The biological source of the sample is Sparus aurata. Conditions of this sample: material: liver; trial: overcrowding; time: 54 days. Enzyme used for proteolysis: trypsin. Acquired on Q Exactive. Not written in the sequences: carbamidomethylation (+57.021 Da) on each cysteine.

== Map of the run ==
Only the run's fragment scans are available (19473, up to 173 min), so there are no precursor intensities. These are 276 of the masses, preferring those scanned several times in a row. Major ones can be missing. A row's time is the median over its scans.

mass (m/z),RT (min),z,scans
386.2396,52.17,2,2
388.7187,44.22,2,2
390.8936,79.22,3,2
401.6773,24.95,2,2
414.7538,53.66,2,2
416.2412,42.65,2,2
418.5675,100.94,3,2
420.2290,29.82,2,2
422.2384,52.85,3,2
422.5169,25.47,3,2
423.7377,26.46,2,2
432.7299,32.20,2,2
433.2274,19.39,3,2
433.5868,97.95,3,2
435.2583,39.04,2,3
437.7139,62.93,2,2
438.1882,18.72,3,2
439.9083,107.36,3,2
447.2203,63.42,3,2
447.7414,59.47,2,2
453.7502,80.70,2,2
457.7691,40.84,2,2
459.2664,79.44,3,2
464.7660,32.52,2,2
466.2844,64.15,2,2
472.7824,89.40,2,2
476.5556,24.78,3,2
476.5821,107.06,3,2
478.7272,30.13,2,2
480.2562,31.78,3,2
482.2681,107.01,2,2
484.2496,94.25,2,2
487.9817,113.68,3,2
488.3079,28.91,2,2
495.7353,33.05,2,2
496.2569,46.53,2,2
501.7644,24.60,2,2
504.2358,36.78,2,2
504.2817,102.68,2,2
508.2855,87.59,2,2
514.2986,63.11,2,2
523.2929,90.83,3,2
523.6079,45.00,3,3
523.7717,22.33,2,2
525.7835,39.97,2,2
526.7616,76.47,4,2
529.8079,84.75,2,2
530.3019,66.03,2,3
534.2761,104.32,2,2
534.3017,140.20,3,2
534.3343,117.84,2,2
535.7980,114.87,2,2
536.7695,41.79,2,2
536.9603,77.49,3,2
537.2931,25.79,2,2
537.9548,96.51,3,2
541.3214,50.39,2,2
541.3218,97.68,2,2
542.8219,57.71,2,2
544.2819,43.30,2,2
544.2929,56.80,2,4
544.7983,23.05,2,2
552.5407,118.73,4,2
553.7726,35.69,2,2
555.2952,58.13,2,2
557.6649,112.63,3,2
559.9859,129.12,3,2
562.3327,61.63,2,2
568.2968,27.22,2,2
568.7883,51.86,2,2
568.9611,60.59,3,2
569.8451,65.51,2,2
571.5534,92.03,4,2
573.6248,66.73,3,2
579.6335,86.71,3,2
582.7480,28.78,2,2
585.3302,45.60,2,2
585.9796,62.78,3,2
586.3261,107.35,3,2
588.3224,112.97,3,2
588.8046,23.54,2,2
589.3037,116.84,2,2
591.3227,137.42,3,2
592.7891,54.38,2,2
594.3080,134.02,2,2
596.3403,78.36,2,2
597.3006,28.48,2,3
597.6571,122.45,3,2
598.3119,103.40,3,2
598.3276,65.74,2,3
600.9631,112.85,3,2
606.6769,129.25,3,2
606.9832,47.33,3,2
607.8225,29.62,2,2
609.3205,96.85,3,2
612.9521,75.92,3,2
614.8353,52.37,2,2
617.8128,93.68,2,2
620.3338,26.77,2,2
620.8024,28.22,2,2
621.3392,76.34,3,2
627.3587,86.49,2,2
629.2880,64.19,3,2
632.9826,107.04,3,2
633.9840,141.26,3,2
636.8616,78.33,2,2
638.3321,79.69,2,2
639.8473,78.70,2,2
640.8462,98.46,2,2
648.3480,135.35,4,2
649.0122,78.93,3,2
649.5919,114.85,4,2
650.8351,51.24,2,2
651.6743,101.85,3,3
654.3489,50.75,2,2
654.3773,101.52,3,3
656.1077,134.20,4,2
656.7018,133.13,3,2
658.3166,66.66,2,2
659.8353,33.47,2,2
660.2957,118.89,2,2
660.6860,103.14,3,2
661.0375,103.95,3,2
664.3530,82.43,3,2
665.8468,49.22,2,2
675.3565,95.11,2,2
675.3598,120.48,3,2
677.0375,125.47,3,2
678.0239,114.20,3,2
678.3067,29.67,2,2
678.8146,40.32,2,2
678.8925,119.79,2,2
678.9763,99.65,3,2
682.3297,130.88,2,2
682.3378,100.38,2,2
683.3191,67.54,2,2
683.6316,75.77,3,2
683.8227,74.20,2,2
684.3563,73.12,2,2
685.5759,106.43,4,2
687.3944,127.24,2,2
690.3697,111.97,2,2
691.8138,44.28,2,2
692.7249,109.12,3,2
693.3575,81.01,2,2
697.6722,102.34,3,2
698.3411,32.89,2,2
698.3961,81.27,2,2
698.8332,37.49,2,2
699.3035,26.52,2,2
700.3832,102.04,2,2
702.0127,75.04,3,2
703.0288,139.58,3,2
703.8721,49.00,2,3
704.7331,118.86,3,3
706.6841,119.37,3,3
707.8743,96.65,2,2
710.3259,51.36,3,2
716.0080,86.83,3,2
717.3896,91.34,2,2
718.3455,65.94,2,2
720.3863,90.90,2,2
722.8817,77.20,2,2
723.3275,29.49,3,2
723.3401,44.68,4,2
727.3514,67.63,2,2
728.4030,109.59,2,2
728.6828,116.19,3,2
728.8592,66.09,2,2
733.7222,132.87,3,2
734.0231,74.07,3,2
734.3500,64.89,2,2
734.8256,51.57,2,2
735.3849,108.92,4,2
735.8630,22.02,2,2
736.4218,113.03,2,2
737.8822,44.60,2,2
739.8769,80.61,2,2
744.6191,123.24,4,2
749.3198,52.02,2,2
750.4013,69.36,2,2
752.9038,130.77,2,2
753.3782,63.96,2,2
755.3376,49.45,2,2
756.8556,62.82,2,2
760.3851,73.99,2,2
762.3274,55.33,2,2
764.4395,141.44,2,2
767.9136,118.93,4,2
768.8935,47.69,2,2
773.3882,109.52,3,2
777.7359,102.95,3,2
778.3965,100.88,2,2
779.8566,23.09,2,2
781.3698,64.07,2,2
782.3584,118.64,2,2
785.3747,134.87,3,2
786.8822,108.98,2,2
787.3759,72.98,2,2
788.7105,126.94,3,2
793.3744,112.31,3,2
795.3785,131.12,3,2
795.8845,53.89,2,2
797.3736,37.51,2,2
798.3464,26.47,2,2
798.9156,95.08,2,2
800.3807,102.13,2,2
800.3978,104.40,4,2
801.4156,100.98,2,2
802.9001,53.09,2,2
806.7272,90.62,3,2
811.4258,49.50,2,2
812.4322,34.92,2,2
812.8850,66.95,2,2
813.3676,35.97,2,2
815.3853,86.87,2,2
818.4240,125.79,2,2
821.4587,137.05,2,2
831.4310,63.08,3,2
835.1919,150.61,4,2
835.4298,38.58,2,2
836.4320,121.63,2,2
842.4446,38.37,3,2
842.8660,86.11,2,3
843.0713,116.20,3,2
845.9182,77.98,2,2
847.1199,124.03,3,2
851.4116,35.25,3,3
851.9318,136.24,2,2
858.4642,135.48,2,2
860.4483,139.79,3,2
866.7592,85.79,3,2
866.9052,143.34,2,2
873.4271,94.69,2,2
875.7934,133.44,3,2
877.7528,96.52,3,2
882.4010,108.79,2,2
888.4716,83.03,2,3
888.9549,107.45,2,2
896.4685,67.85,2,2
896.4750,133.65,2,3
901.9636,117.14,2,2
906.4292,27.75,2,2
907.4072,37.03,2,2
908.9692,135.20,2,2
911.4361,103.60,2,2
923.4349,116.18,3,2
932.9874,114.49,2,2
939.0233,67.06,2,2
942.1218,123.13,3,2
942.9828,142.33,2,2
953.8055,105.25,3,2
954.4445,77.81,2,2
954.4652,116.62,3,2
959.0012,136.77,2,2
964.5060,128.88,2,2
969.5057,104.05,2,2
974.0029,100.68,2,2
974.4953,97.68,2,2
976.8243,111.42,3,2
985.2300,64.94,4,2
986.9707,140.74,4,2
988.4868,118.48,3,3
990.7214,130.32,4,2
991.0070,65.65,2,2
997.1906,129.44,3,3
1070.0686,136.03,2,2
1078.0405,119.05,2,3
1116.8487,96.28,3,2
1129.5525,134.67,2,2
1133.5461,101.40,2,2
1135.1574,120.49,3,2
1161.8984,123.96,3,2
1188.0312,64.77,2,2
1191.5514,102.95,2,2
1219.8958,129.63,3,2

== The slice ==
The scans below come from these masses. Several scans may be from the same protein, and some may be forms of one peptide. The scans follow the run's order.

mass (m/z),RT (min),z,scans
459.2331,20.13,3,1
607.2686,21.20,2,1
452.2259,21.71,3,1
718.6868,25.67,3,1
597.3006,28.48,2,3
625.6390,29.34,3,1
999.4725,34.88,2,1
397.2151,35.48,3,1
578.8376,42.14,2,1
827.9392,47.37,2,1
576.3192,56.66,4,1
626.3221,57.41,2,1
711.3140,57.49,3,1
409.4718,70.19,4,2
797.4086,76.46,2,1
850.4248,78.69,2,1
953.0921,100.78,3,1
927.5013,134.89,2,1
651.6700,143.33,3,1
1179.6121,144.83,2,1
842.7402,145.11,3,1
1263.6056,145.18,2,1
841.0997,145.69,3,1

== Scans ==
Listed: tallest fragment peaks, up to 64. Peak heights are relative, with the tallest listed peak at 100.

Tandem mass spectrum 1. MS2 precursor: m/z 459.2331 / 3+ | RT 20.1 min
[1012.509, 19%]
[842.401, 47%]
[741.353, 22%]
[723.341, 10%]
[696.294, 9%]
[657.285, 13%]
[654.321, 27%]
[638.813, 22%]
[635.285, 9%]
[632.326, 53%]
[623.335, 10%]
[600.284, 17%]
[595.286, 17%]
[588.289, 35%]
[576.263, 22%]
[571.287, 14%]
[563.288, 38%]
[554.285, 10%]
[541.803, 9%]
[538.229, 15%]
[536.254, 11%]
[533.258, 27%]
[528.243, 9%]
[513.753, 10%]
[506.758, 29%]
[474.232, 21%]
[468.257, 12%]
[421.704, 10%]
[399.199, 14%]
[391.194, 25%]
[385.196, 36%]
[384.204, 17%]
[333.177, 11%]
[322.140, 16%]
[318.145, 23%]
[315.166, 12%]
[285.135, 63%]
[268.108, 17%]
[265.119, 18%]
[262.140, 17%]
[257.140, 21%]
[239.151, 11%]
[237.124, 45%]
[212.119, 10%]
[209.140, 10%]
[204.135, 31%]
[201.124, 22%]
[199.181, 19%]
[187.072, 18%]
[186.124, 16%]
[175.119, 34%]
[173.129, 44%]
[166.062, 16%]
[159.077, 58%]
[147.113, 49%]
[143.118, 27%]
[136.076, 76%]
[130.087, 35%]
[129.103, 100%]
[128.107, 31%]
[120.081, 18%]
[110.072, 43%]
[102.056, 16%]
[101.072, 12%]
Annotation:
* 102.056 = Imm-E
* 110.072 = Imm-H
* 129.103 = y1-H2O
* 130.087 = y1-NH3
* 136.076 = Imm-Y
* 147.113 = y1
* 173.129 = a2
* 201.124 = b2
* 262.140 = y2
* 315.166 = GKE internal
* 322.140 = TYG internal
* 399.199 = y3
* 421.704 = y7²⁺
* 506.758 = y9²⁺
* 528.243 = y4
* 588.289 = y10²⁺
* 638.813 = y11²⁺
* 657.285 = y5
* 842.401 = y7
* 1012.509 = y9
Potential peptides:
1. VTYGIGKEEHDK | 0.99
Protein: DNA-(apurinic or apyrimidinic site) endonuclease (APEX1, A0A671VI81)
Probably mixed in: DAVRPDSPM[+15.9949]TDR/3 at m/z 459.21, with y1 175.119, b2 187.072, y3 391.194, y4 538.229, y5 635.285, b6 654.321, b7 741.353

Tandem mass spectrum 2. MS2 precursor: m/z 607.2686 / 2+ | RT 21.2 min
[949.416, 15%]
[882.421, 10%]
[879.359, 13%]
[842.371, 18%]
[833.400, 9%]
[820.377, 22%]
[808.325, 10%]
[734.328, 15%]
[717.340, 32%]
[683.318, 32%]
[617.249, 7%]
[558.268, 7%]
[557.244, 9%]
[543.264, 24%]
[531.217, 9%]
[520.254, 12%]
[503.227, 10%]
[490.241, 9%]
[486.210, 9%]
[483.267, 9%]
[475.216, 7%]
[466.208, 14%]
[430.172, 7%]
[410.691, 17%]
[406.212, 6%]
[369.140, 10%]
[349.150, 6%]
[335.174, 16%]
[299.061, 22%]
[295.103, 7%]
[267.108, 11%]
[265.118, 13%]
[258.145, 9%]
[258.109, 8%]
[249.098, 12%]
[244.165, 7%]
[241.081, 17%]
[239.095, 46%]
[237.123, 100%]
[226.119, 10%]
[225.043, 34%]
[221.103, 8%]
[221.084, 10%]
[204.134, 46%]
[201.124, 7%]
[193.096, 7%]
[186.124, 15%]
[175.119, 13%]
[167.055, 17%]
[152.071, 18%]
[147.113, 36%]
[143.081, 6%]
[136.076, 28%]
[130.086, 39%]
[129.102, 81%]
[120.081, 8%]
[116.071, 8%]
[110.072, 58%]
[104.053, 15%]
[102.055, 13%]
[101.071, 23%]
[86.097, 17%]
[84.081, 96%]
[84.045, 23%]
Annotation:
* 84.045 = Imm-E-H2O
* 84.081 = Imm-K-NH3
* 102.055 = Imm-E
* 104.053 = Imm-M
* 110.072 = Imm-H
* 129.102 = y1-H2O
* 130.086 = y1-NH3
* 136.076 = Imm-Y
* 147.113 = y1
* 186.124 = y2-H2O
* 204.134 = y2
* 237.123 = a2
* 249.098 = EH-H2O internal
* 265.118 = b2
* 267.108 = EH internal
* 335.174 = y3
* 349.150 = YNA internal
* 406.212 = y4
* 410.691 = y7²⁺
* 430.172 = YEH internal
* 466.208 = y8-H2O²⁺
* 475.216 = y8²⁺
* 486.210 = HYNA internal
* 503.227 = y5-NH3
* 520.254 = y5
* 531.217 = b4
* 683.318 = y6
* 808.325 = b6
* 820.377 = y7
* 879.359 = b7
* 949.416 = y8
Potential peptides:
1. TYEHYNAMGK | 0.99
Protein: NADPH--cytochrome P450 reductase (POR, A0A671WZZ0)

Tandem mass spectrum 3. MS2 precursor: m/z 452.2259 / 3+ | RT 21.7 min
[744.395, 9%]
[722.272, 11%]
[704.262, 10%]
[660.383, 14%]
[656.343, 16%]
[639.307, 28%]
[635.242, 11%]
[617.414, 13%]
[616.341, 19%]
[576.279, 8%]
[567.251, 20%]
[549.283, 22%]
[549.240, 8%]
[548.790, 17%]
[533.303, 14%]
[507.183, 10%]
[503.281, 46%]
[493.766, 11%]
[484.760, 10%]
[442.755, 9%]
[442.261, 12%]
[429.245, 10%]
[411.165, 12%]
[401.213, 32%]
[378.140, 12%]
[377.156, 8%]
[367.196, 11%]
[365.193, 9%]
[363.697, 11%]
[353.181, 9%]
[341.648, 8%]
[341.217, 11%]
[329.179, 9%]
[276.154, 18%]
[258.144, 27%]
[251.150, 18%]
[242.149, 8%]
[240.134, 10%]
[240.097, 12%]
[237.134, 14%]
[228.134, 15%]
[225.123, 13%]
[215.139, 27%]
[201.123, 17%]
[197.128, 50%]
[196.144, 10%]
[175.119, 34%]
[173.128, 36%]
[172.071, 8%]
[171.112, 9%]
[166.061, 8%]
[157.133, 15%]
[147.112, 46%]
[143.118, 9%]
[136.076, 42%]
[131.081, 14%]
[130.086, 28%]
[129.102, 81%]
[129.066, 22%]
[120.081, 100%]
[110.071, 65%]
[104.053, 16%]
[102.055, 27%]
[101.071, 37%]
Annotation:
* 101.071 = a1
* 102.055 = Imm-E
* 110.071 = Imm-H
* 129.102 = y1-H2O
* 130.086 = y1-NH3
* 147.112 = y1
* 228.134 = LGG internal
* 240.097 = b2-H2O
* 258.144 = y2-H2O
* 276.154 = y2
* 341.217 = LGGI internal
* 377.156 = b3-H2O
* 378.140 = b3-NH3
* 503.281 = y5
* 507.183 = b4-NH3
* 549.283 = y10²⁺
* 635.242 = b5-NH3
* 722.272 = b6-NH3
Potential peptides:
1. QEHEQSLGGIEK | 0.90
Protein: Golgin A4 (GOLGA4, A0A671YR02)

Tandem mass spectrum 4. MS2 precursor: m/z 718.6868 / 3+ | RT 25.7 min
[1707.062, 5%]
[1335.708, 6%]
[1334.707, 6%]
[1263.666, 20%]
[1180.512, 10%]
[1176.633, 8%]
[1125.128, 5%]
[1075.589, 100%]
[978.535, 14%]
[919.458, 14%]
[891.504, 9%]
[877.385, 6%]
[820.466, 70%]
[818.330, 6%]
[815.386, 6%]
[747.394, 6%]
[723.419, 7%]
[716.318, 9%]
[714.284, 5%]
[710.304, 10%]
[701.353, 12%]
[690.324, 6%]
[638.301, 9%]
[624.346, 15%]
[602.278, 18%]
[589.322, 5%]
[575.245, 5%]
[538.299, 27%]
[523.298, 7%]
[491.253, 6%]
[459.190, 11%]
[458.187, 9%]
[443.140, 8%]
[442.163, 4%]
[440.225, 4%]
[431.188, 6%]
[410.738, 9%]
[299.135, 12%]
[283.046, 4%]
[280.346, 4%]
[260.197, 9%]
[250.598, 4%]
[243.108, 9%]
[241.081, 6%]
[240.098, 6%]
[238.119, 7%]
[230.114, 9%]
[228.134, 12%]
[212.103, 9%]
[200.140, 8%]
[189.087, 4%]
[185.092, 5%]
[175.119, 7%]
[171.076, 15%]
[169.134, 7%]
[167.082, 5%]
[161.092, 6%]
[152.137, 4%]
Annotation:
* 161.092 = a2
* 167.082 = PS-H2O internal
* 171.076 = b2-H2O
* 175.119 = y1
* 185.092 = PS internal
* 189.087 = b2
* 212.103 = TQ-H2O internal
* 230.114 = TQ internal
* 243.108 = QN internal
* 299.135 = b3-H2O
* 410.738 = y7²⁺
* 431.188 = b4
* 523.298 = y4
* 538.299 = y10²⁺
* 575.245 = b6
* 624.346 = y5
* 723.419 = y6
* 820.466 = y7
* 891.504 = y8
* 919.458 = y19²⁺
* 978.535 = y9
* 1075.589 = y10
* 1176.633 = y11
* 1263.666 = y12
* 1334.707 = y13
* 1335.708 = y13 13C
Potential peptides:
1. STQNSGSSAASTPSAPVTGYKR | 0.99
Protein: LIM domain containing preferred translocation partner in lipoma (LPP, A0A671UUK3)

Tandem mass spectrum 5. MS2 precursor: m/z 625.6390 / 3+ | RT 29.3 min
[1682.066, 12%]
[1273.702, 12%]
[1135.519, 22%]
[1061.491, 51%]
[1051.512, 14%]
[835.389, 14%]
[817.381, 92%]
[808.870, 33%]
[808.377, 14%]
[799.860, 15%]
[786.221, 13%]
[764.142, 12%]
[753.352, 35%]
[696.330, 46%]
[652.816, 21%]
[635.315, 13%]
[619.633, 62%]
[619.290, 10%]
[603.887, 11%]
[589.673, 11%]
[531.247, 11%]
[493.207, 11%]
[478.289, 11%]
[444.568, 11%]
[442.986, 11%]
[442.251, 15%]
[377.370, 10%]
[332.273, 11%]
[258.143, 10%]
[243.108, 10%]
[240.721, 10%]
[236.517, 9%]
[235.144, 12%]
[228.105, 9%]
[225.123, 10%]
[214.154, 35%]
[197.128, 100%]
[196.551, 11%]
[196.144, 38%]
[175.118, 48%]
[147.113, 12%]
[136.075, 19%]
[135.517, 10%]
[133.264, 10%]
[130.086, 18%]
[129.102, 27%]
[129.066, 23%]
Annotation:
* 175.118 = y1
* 214.154 = a2
* 225.123 = b2-NH3
* 243.108 = QN internal
* 531.247 = y9²⁺
* 619.633 = parent-H2O³⁺
* 635.315 = y5
* 652.816 = y11²⁺
* 696.330 = y12²⁺
* 753.352 = y13²⁺
* 808.377 = y14-H2O²⁺
* 808.870 = y14-NH3²⁺
* 817.381 = y14²⁺
* 835.389 = y7
* 1061.491 = y9
Potential peptides:
1. QIQNSSRPEAETMVER | 0.99
Protein: Golgin A4 (GOLGA4, A0A671YR02)

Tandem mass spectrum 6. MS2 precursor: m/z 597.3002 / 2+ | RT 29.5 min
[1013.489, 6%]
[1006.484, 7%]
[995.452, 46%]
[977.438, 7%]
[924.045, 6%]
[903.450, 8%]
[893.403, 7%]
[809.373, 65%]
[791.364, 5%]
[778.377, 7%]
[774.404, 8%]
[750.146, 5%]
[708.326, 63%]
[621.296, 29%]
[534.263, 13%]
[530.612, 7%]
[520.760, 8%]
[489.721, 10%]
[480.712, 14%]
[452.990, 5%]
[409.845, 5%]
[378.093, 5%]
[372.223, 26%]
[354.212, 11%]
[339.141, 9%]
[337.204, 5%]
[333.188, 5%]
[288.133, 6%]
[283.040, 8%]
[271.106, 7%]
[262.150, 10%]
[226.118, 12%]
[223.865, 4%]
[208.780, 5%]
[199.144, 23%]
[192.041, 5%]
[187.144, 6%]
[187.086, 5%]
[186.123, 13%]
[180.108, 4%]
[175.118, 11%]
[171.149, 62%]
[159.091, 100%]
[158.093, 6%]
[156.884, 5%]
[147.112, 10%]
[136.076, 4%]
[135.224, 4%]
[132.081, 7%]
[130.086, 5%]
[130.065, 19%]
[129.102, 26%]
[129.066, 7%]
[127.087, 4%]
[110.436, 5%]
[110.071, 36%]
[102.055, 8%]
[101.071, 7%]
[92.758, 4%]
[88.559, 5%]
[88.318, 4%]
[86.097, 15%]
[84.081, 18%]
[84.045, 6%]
Annotation:
* 158.093 = y1-NH3
* 159.091 = Imm-W
* 171.149 = a2
* 175.118 = y1
* 199.144 = b2
* 262.150 = y2
* 288.133 = WT internal
* 333.188 = y3
* 489.721 = y9-NH3²⁺
* 534.263 = y5
* 621.296 = y6
* 708.326 = y7
* 791.364 = y8-H2O
* 809.373 = y8
* 977.438 = y9-H2O
* 995.452 = y9
Potential peptides:
1. VVWTSSSNASR | 0.99
Protein: 3-keto-steroid reductase/17-beta-hydroxysteroid dehydrogenase 7 (HSD17B7, A0A671UME1)

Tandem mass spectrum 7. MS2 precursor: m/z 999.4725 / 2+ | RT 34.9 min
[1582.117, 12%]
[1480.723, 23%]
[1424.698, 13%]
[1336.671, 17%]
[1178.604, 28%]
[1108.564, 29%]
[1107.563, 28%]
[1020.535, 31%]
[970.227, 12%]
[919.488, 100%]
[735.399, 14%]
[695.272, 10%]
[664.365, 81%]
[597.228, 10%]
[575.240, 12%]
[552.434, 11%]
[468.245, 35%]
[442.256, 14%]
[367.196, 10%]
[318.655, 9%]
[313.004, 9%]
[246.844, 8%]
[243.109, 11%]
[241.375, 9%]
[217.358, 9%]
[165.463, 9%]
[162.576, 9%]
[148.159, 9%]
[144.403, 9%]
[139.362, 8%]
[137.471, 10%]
Compared with scan 4, the neutral mass is about 156.11 Da lighter. Recurring here: scan 4's b6. Shifted by that mass: that scan's y4 to 367.196 (y3 here), y5 to 468.245 (y4 here), y7 to 664.365 (y6 here), y8 to 735.399 (y7 here), y10 to 919.488 (y9 here).
Annotation:
* 243.109 = QN internal
* 367.196 = y3
* 468.245 = y4
* 575.240 = b6
* 664.365 = y6
* 735.399 = y7
* 919.488 = y9
* 1020.535 = y10
* 1107.563 = y11
* 1108.564 = y11 13C
* 1178.604 = y12
* 1336.671 = y14
* 1480.723 = y16
Potential peptides:
1. STQNSGSSAASTPSAPVTGYK | 0.99
Protein: LIM domain containing preferred translocation partner in lipoma (LPP, A0A671UUK3)

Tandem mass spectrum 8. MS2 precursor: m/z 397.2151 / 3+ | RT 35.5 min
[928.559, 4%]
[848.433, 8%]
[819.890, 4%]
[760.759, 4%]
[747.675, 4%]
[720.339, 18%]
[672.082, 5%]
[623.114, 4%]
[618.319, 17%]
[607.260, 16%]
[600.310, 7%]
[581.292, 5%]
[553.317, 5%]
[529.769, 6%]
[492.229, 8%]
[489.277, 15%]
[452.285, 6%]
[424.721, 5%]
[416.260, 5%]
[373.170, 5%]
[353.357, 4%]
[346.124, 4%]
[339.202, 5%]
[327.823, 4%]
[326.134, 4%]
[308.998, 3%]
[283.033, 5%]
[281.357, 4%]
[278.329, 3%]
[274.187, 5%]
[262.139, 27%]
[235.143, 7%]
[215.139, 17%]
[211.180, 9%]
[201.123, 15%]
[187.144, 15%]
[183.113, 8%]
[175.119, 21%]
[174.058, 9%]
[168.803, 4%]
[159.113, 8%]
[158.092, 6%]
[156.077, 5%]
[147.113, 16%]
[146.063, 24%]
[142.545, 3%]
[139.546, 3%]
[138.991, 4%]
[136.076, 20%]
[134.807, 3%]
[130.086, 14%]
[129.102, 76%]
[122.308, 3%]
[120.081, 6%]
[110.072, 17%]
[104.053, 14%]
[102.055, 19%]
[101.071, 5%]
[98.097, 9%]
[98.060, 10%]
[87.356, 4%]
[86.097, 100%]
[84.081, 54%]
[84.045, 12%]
Annotation:
* 84.045 = Imm-E-H2O
* 84.081 = Imm-K-NH3
* 86.097 = Imm-L/I
* 102.055 = Imm-E
* 129.102 = y1-H2O
* 130.086 = y1-NH3
* 147.113 = y1
* 215.139 = a2
* 262.139 = y2
* 346.124 = DTE internal
* 373.170 = y3-H2O
* 424.721 = y7²⁺
* 452.285 = b4-H2O
* 492.229 = y4
* 529.769 = y9-H2O²⁺
* 607.260 = y5
* 720.339 = y6
* 848.433 = y7
Potential peptides:
1. LEVKLDTEDK | 0.99
Protein: Elongation factor 2 (EEF2, A0A671UK57)

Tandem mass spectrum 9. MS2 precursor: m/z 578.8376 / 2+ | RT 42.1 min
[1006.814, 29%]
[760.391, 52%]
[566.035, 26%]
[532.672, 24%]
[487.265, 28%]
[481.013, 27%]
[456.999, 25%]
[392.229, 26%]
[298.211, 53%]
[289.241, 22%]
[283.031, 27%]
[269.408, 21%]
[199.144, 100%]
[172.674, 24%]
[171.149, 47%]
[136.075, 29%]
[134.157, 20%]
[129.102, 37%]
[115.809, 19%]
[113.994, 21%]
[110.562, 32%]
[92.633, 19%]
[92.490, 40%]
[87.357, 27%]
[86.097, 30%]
Annotation:
* 171.149 = a2
* 199.144 = b2
* 298.211 = b3
* 487.265 = y4
* 760.391 = y7
Potential peptides:
1. VVVVSVSPQSR | 0.90
Protein: Nuclear prelamin A recognition factor-like protein (CIAO3, A0A671YFW0)

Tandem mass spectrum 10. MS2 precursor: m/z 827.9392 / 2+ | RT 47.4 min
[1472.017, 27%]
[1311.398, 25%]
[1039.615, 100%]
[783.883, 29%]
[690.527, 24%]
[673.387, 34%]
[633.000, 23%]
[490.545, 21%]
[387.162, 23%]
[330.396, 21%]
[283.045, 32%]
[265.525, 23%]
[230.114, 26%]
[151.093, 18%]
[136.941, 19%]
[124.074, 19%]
Annotation:
* 230.114 = b2
* 387.162 = QSNG internal
* 673.387 = y6
* 1039.615 = y10
Potential peptides:
1. TQSNGQPVAVAQVEVK | 0.60
2. other | 0.40
Protein: Protein LYRIC (A0A671TYT4), if the peptide is right

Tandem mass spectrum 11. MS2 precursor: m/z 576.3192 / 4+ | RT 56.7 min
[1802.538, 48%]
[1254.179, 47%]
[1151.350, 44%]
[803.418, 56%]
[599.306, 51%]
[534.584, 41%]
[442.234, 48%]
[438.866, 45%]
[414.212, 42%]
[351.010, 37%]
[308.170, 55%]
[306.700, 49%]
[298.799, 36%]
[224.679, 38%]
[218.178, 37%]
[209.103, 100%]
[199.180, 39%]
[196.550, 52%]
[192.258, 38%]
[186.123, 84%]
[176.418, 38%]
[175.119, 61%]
Annotation:
* 175.119 = y1
* 209.103 = b2
* 306.700 = y5²⁺
* 308.170 = b3
Potential peptides:
1. AHVIVMAATNRPNSIDPALRR | 0.60
2. other | 0.40
Protein: Transitional endoplasmic reticulum ATPase (VCP, A0A671VWG5), if the peptide is right

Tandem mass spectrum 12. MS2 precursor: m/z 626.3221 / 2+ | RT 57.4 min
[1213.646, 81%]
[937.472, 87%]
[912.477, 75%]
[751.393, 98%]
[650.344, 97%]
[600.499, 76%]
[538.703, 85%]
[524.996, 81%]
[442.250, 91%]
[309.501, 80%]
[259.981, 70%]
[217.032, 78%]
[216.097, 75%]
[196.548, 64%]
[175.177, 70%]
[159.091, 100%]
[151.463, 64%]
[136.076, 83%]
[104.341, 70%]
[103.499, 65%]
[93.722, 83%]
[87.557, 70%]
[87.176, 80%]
Annotation:
* 159.091 = Imm-W
* 216.097 = b2
* 650.344 = y6
* 751.393 = y7
* 937.472 = y8
Potential peptides:
1. QSVWTSTISSR | 0.90
Protein: Dihydropteridine reductase (QDPR, A0A671W1N9)

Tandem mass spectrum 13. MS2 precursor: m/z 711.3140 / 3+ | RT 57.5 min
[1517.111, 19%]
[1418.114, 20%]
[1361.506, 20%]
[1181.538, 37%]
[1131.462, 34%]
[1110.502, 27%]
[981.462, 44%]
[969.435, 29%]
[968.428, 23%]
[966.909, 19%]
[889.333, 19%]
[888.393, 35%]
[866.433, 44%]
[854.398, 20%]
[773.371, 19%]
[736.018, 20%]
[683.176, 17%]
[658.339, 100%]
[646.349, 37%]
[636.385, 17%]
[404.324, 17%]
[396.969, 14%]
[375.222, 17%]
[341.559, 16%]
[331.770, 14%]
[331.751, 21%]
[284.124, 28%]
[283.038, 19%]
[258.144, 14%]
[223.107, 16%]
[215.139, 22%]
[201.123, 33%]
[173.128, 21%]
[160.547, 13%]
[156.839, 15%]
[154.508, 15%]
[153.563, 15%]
Annotation:
* 173.128 = a2
* 201.123 = b2
* 258.144 = y2-H2O
* 284.124 = DPA internal
* 375.222 = y3
* 658.339 = y6
* 773.371 = y7
* 888.393 = y8
* 1131.462 = b9
Potential peptides:
1. ISYQDHEEELDDPADVEK | 0.90
Protein: Interferon-induced GTP-binding protein Mx (Mx1, D9I8B4)

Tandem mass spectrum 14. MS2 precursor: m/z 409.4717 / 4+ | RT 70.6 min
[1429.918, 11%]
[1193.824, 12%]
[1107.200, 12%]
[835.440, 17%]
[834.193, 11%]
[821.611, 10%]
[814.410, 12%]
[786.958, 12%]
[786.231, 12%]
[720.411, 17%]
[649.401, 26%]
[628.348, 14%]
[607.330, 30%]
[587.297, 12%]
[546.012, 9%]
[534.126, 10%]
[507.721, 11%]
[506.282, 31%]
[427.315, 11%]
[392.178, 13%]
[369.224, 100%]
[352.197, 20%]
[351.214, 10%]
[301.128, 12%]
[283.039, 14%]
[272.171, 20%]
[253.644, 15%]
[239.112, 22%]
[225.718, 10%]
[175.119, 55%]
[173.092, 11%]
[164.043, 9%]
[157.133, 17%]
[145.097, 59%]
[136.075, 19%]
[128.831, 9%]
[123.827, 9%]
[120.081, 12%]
Annotation:
* 136.075 = Imm-Y
* 145.097 = a2
* 173.092 = b2
* 175.119 = y1
* 239.112 = TH internal
* 253.644 = y4²⁺
* 272.171 = y2
* 301.128 = HY internal
* 351.214 = y3-H2O
* 352.197 = y3-NH3
* 369.224 = y3
* 392.178 = YLD internal
* 506.282 = y4
* 607.330 = y5
* 720.411 = y6
* 835.440 = y7
Potential peptides:
1. TALTHYLDITHPPR | 0.99
Protein: NADPH--cytochrome P450 reductase (POR, A0A671WZZ0)

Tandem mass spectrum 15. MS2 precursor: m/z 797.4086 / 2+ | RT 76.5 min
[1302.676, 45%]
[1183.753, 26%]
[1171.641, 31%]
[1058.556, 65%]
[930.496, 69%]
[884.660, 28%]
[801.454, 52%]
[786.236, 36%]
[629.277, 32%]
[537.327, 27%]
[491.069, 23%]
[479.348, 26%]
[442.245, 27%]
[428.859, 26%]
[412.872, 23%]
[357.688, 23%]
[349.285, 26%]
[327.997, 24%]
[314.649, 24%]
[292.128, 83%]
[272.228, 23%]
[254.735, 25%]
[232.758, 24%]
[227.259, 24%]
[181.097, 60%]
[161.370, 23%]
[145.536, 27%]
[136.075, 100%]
Annotation:
* 136.075 = Imm-Y
* 292.128 = b2
* 801.454 = y7
* 930.496 = y8
* 1058.556 = y9
* 1171.641 = y10
* 1302.676 = y11
Potential peptides:
1. YQMLQESAVQLQR | 0.90
Protein: Interferon-induced GTP-binding protein Mx (Mx1, D9I8B4)

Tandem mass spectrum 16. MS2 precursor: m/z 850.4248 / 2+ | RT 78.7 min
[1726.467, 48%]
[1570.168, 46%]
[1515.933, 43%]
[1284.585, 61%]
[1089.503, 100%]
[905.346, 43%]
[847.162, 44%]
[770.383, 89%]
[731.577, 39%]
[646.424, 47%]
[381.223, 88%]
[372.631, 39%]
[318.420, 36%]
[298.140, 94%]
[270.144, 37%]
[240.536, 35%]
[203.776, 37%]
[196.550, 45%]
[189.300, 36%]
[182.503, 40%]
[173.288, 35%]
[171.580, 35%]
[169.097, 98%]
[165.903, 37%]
Annotation:
* 298.140 = PAE internal
* 381.223 = y3
* 770.383 = y6
* 1089.503 = y9
Potential peptides:
1. SLPAEITSMPEYPHK | 0.60
2. other | 0.40
Protein: DNA-(apurinic or apyrimidinic site) endonuclease (APEX1, A0A671VI81), if the peptide is right

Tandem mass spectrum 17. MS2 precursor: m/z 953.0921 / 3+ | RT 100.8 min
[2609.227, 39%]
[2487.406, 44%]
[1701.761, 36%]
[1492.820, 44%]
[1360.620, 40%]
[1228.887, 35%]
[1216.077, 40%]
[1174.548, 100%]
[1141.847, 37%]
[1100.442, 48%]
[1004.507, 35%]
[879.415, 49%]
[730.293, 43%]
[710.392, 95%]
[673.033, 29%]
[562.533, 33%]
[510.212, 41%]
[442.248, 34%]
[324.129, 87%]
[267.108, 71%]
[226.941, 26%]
Annotation: no assignments
Potential peptides: unknown

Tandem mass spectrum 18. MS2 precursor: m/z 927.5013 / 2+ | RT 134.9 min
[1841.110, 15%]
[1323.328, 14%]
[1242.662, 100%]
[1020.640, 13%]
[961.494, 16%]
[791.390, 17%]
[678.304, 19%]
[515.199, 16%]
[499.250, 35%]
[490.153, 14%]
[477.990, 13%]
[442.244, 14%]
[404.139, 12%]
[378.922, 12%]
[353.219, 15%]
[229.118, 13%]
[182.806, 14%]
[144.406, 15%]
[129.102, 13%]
Annotation:
* 129.102 = y1-H2O
* 229.118 = b2
* 353.219 = ALPA internal
* 499.250 = b5
* 678.304 = y7
* 791.390 = y8
* 961.494 = y10
* 1242.662 = y13
Potential peptides:
1. DLAQALPAIAVIGDQSSGK | 0.90
Protein: a variant or close relative of Interferon-induced GTP-binding protein Mx (Mx1, D9I8B4)

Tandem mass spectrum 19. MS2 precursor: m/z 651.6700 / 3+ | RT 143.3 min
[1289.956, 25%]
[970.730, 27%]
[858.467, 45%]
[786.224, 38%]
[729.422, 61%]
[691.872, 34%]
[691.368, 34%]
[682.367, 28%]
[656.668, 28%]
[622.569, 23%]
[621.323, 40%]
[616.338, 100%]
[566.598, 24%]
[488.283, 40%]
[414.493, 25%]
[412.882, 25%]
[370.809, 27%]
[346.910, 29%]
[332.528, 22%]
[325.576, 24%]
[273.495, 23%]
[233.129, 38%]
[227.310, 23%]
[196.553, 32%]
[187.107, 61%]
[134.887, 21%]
Annotation:
* 187.107 = a2
* 488.283 = y4
* 616.338 = y5
* 621.323 = PPPLSE internal
* 682.367 = y12-H2O²⁺
* 691.368 = y12²⁺
* 691.872 = y12²⁺ 13C
* 729.422 = y6
* 858.467 = y7
Potential peptides:
1. DVPYPPPLSEEIQEALR | 0.90
Protein: Prostaglandin reductase 2 (PTGR2, A0A671YVV8)

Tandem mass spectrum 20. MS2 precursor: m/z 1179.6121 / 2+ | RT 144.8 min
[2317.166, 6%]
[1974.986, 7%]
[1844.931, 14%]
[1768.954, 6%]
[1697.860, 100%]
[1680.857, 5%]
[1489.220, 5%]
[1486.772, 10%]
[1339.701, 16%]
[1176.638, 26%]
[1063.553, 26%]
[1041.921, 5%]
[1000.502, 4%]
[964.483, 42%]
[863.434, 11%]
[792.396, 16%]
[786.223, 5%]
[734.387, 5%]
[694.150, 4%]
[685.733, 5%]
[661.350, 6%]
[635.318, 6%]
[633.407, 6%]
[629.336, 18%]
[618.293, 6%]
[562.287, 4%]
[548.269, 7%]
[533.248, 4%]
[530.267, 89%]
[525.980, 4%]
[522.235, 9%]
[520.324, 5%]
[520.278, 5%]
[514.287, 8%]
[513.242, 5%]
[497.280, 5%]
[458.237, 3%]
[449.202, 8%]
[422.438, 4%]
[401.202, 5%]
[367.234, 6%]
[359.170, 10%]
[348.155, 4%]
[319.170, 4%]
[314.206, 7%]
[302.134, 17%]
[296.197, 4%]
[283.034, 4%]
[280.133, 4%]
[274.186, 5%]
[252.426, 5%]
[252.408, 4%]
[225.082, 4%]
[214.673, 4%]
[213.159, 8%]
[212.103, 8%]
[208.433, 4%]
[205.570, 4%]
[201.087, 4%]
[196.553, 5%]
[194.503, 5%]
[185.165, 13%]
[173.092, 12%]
Annotation:
* 173.092 = TA internal
* 185.165 = a2
* 201.087 = AE internal
* 212.103 = PN internal
* 213.159 = b2
* 296.197 = b3-H2O
* 302.134 = TAE internal
* 314.206 = b3
* 319.170 = y3
* 348.155 = AEF internal
* 359.170 = FPN internal
* 367.234 = b4-H2O
* 449.202 = TAEF internal
* 513.242 = y5-NH3
* 514.287 = b5
* 522.235 = PNFY internal
* 530.267 = y5
* 629.336 = y6
* 635.318 = PNFYL internal
* 661.350 = b6
* 734.387 = PNFYLV internal
* 792.396 = y7
* 863.434 = y8
* 964.483 = y9
* 1063.553 = y10
* 1176.638 = y11
* 1339.701 = y12
* 1486.772 = y13
* 1680.857 = y15-NH3
* 1697.860 = y15
* 1844.931 = y16
Potential peptides:
1. VITAEFPNFYLVTAYVPNSGR | 0.99
Protein: DNA-(apurinic or apyrimidinic site) endonuclease (APEX1, A0A671VI81)

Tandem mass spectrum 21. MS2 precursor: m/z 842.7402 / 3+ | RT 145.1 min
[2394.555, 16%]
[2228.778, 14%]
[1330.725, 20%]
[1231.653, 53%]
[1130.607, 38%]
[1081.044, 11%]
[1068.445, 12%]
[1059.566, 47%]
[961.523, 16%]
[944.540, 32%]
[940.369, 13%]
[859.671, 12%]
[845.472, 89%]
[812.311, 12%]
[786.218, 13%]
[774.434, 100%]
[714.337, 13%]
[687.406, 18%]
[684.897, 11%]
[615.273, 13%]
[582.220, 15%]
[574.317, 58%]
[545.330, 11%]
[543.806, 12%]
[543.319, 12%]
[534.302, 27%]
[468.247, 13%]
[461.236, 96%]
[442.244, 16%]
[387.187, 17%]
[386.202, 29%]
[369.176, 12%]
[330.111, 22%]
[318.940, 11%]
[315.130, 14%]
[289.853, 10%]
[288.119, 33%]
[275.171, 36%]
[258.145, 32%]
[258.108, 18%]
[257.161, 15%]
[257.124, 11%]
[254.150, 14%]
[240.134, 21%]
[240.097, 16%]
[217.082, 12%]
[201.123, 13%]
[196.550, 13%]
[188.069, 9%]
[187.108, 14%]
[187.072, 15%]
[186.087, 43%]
Annotation:
* 186.087 = GQ internal
* 187.072 = AD internal
* 201.123 = VT internal
* 217.082 = SE internal
* 240.097 = EQ-H2O internal
* 257.124 = QAG internal
* 257.161 = y2-H2O
* 258.108 = EQ internal
* 258.145 = y2-NH3
* 275.171 = y2
* 288.119 = TAD internal
* 315.130 = GEQ internal
* 330.111 = b3-H2O
* 386.202 = y3-H2O
* 387.187 = y3-NH3
* 461.236 = y4
* 574.317 = y5
* 582.220 = b5
* 687.406 = y6
* 774.434 = y7
* 812.311 = b7
* 845.472 = y8
* 940.369 = b8
* 944.540 = y9
* 1059.566 = y10
* 1081.044 = y21-H2O²⁺
* 1130.607 = y11
* 1231.653 = y12
* 1330.725 = y13
Potential peptides:
1. MSESFTEQAGQVTADVASLLGEQK | 0.99
Protein: Dihydropteridine reductase (QDPR, A0A671W1N9)

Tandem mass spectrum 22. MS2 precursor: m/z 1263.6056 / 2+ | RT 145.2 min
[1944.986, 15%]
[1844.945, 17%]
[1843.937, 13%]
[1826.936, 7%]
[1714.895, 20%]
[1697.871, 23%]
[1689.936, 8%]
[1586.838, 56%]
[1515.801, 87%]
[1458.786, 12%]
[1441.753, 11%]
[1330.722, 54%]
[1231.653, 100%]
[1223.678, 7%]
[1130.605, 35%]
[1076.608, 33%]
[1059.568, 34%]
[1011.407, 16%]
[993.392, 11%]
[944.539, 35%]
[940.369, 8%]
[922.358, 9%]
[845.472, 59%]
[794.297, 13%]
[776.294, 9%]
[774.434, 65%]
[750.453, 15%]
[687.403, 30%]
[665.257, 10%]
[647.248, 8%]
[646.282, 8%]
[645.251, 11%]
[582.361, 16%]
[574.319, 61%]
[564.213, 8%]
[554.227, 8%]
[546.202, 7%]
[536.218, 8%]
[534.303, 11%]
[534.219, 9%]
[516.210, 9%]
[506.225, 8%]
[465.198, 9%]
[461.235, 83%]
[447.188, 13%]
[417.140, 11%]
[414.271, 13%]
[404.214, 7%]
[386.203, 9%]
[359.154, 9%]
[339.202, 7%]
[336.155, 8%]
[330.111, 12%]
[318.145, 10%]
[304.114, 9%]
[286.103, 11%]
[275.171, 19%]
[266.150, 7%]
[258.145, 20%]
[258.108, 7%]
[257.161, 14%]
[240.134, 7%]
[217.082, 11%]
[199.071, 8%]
Same neutral mass as scan 21, in a different charge state and at about the same time. Shared peaks include scan 21's y6, y7, y8, y9, y10, y11, y12 and y13.
Annotation:
* 199.071 = SE-H2O internal
* 217.082 = SE internal
* 257.161 = y2-H2O
* 258.108 = EQ internal
* 258.145 = y2-NH3
* 275.171 = y2
* 286.103 = SES-H2O internal
* 304.114 = SES internal
* 318.145 = SFT-H2O internal
* 330.111 = b3-H2O
* 336.155 = SFT internal
* 359.154 = TEQ internal
* 386.203 = y3-H2O
* 404.214 = y3
* 417.140 = b4-H2O
* 461.235 = y4
* 465.198 = ESFT internal
* 506.225 = FTEQ internal
* 564.213 = b5-H2O
* 574.319 = y5
* 665.257 = b6-H2O
* 687.403 = y6
* 774.434 = y7
* 794.297 = b7-H2O
* 845.472 = y8
* 922.358 = b8-H2O
* 940.369 = b8
* 944.539 = y9
* 993.392 = b9-H2O
* 1011.407 = b9
* 1059.568 = y10
* 1130.605 = y11
* 1231.653 = y12
* 1330.722 = y13
* 1441.753 = y14-NH3
* 1458.786 = y14
* 1515.801 = y15
* 1586.838 = y16
* 1697.871 = y17-NH3
* 1714.895 = y17
* 1843.937 = y18
* 1844.945 = y18 13C
* 1944.986 = y19
Potential peptides:
1. MSESFTEQAGQVTADVASLLGEQK | 0.99
Protein: Dihydropteridine reductase (QDPR, A0A671W1N9)

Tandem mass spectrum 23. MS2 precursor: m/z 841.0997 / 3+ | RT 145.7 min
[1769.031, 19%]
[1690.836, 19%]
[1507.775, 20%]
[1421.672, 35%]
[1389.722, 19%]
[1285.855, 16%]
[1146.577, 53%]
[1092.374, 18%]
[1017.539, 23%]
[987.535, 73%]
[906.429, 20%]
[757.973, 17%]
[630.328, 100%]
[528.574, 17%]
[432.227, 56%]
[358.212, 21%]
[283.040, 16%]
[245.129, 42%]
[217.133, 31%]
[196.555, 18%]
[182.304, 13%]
Annotation:
* 217.133 = PF-CO internal
* 245.129 = PF internal
* 358.212 = LPF internal
* 432.227 = y4
* 630.328 = y6
* 987.535 = y9
* 1017.539 = b9
* 1146.577 = b10
* 1421.672 = b13
Potential peptides:
1. AETALREFVEMSGLPFLPTPMGK | 0.90
Protein: 2-hydroxyacyl-CoA lyase 1 (HACL1, A0A671UPI0)

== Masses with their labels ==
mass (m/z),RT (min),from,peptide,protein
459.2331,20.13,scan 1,VTYGIGKEEHDK,APEX1
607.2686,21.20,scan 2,TYEHYNAMGK,POR
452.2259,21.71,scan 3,QEHEQSLGGIEK,GOLGA4
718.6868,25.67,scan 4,STQNSGSSAASTPSAPVTGYKR,LPP
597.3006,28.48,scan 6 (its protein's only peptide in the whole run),VVWTSSSNASR,HSD17B7 (rests on one peptide)
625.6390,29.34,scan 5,QIQNSSRPEAETMVER,GOLGA4
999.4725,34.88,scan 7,STQNSGSSAASTPSAPVTGYK,LPP
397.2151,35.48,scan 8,LEVKLDTEDK,EEF2
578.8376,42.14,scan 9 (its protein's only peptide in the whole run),VVVVSVSPQSR,CIAO3 (rests on one peptide)
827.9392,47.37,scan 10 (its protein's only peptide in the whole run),TQSNGQPVAVAQVEVK (uncertain),"Protein LYRIC (A0A671TYT4), if the peptide is right (rests on one peptide)"
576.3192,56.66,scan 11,AHVIVMAATNRPNSIDPALRR (uncertain),"VCP, if the peptide is right"
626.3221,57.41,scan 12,QSVWTSTISSR,QDPR
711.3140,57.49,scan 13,ISYQDHEEELDDPADVEK,Mx1
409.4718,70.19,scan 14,TALTHYLDITHPPR,POR
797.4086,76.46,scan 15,YQMLQESAVQLQR,Mx1
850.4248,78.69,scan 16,SLPAEITSMPEYPHK (uncertain),"APEX1, if the peptide is right"
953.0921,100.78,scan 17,unassigned,-
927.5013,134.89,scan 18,DLAQALPAIAVIGDQSSGK,a variant or close relative of Mx1
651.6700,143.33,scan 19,DVPYPPPLSEEIQEALR,PTGR2
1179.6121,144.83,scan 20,VITAEFPNFYLVTAYVPNSGR,APEX1
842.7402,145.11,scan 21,MSESFTEQAGQVTADVASLLGEQK,QDPR
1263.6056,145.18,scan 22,MSESFTEQAGQVTADVASLLGEQK,QDPR
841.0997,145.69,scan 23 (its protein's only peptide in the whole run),AETALREFVEMSGLPFLPTPMGK,HACL1 (rests on one peptide)

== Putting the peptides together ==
- Scans 1 and 20: 2 peptides of DNA-(apurinic or apyrimidinic site) endonuclease (APEX1, A0A671VI81). These scans cover residues 195-206 and 210-230 of its 370 residues. Scan 16 may belong here too.
- Scans 2 and 14: 2 peptides of NADPH--cytochrome P450 reductase (POR, A0A671WZZ0). These scans cover residues 180-189 and 372-385 of its 680 residues.
- Scans 3 and 5: 2 peptides of Golgin A4 (GOLGA4, A0A671YR02). These scans cover residues 783-794 and 1717-1732 of its 2044 residues.
- Scans 4 and 7: 2 peptides of LIM domain containing preferred translocation partner in lipoma (LPP, A0A671UUK3). These scans cover residues 138-159 of its 568 residues.
- Scans 12, 21 and 22: 2 peptides of Dihydropteridine reductase (QDPR, A0A671W1N9). These scans cover residues 68-91 and 122-132 of its 255 residues.
- Scans 13, 15 and 18: 3 peptides of Interferon-induced GTP-binding protein Mx (Mx1, D9I8B4) or of its close relatives.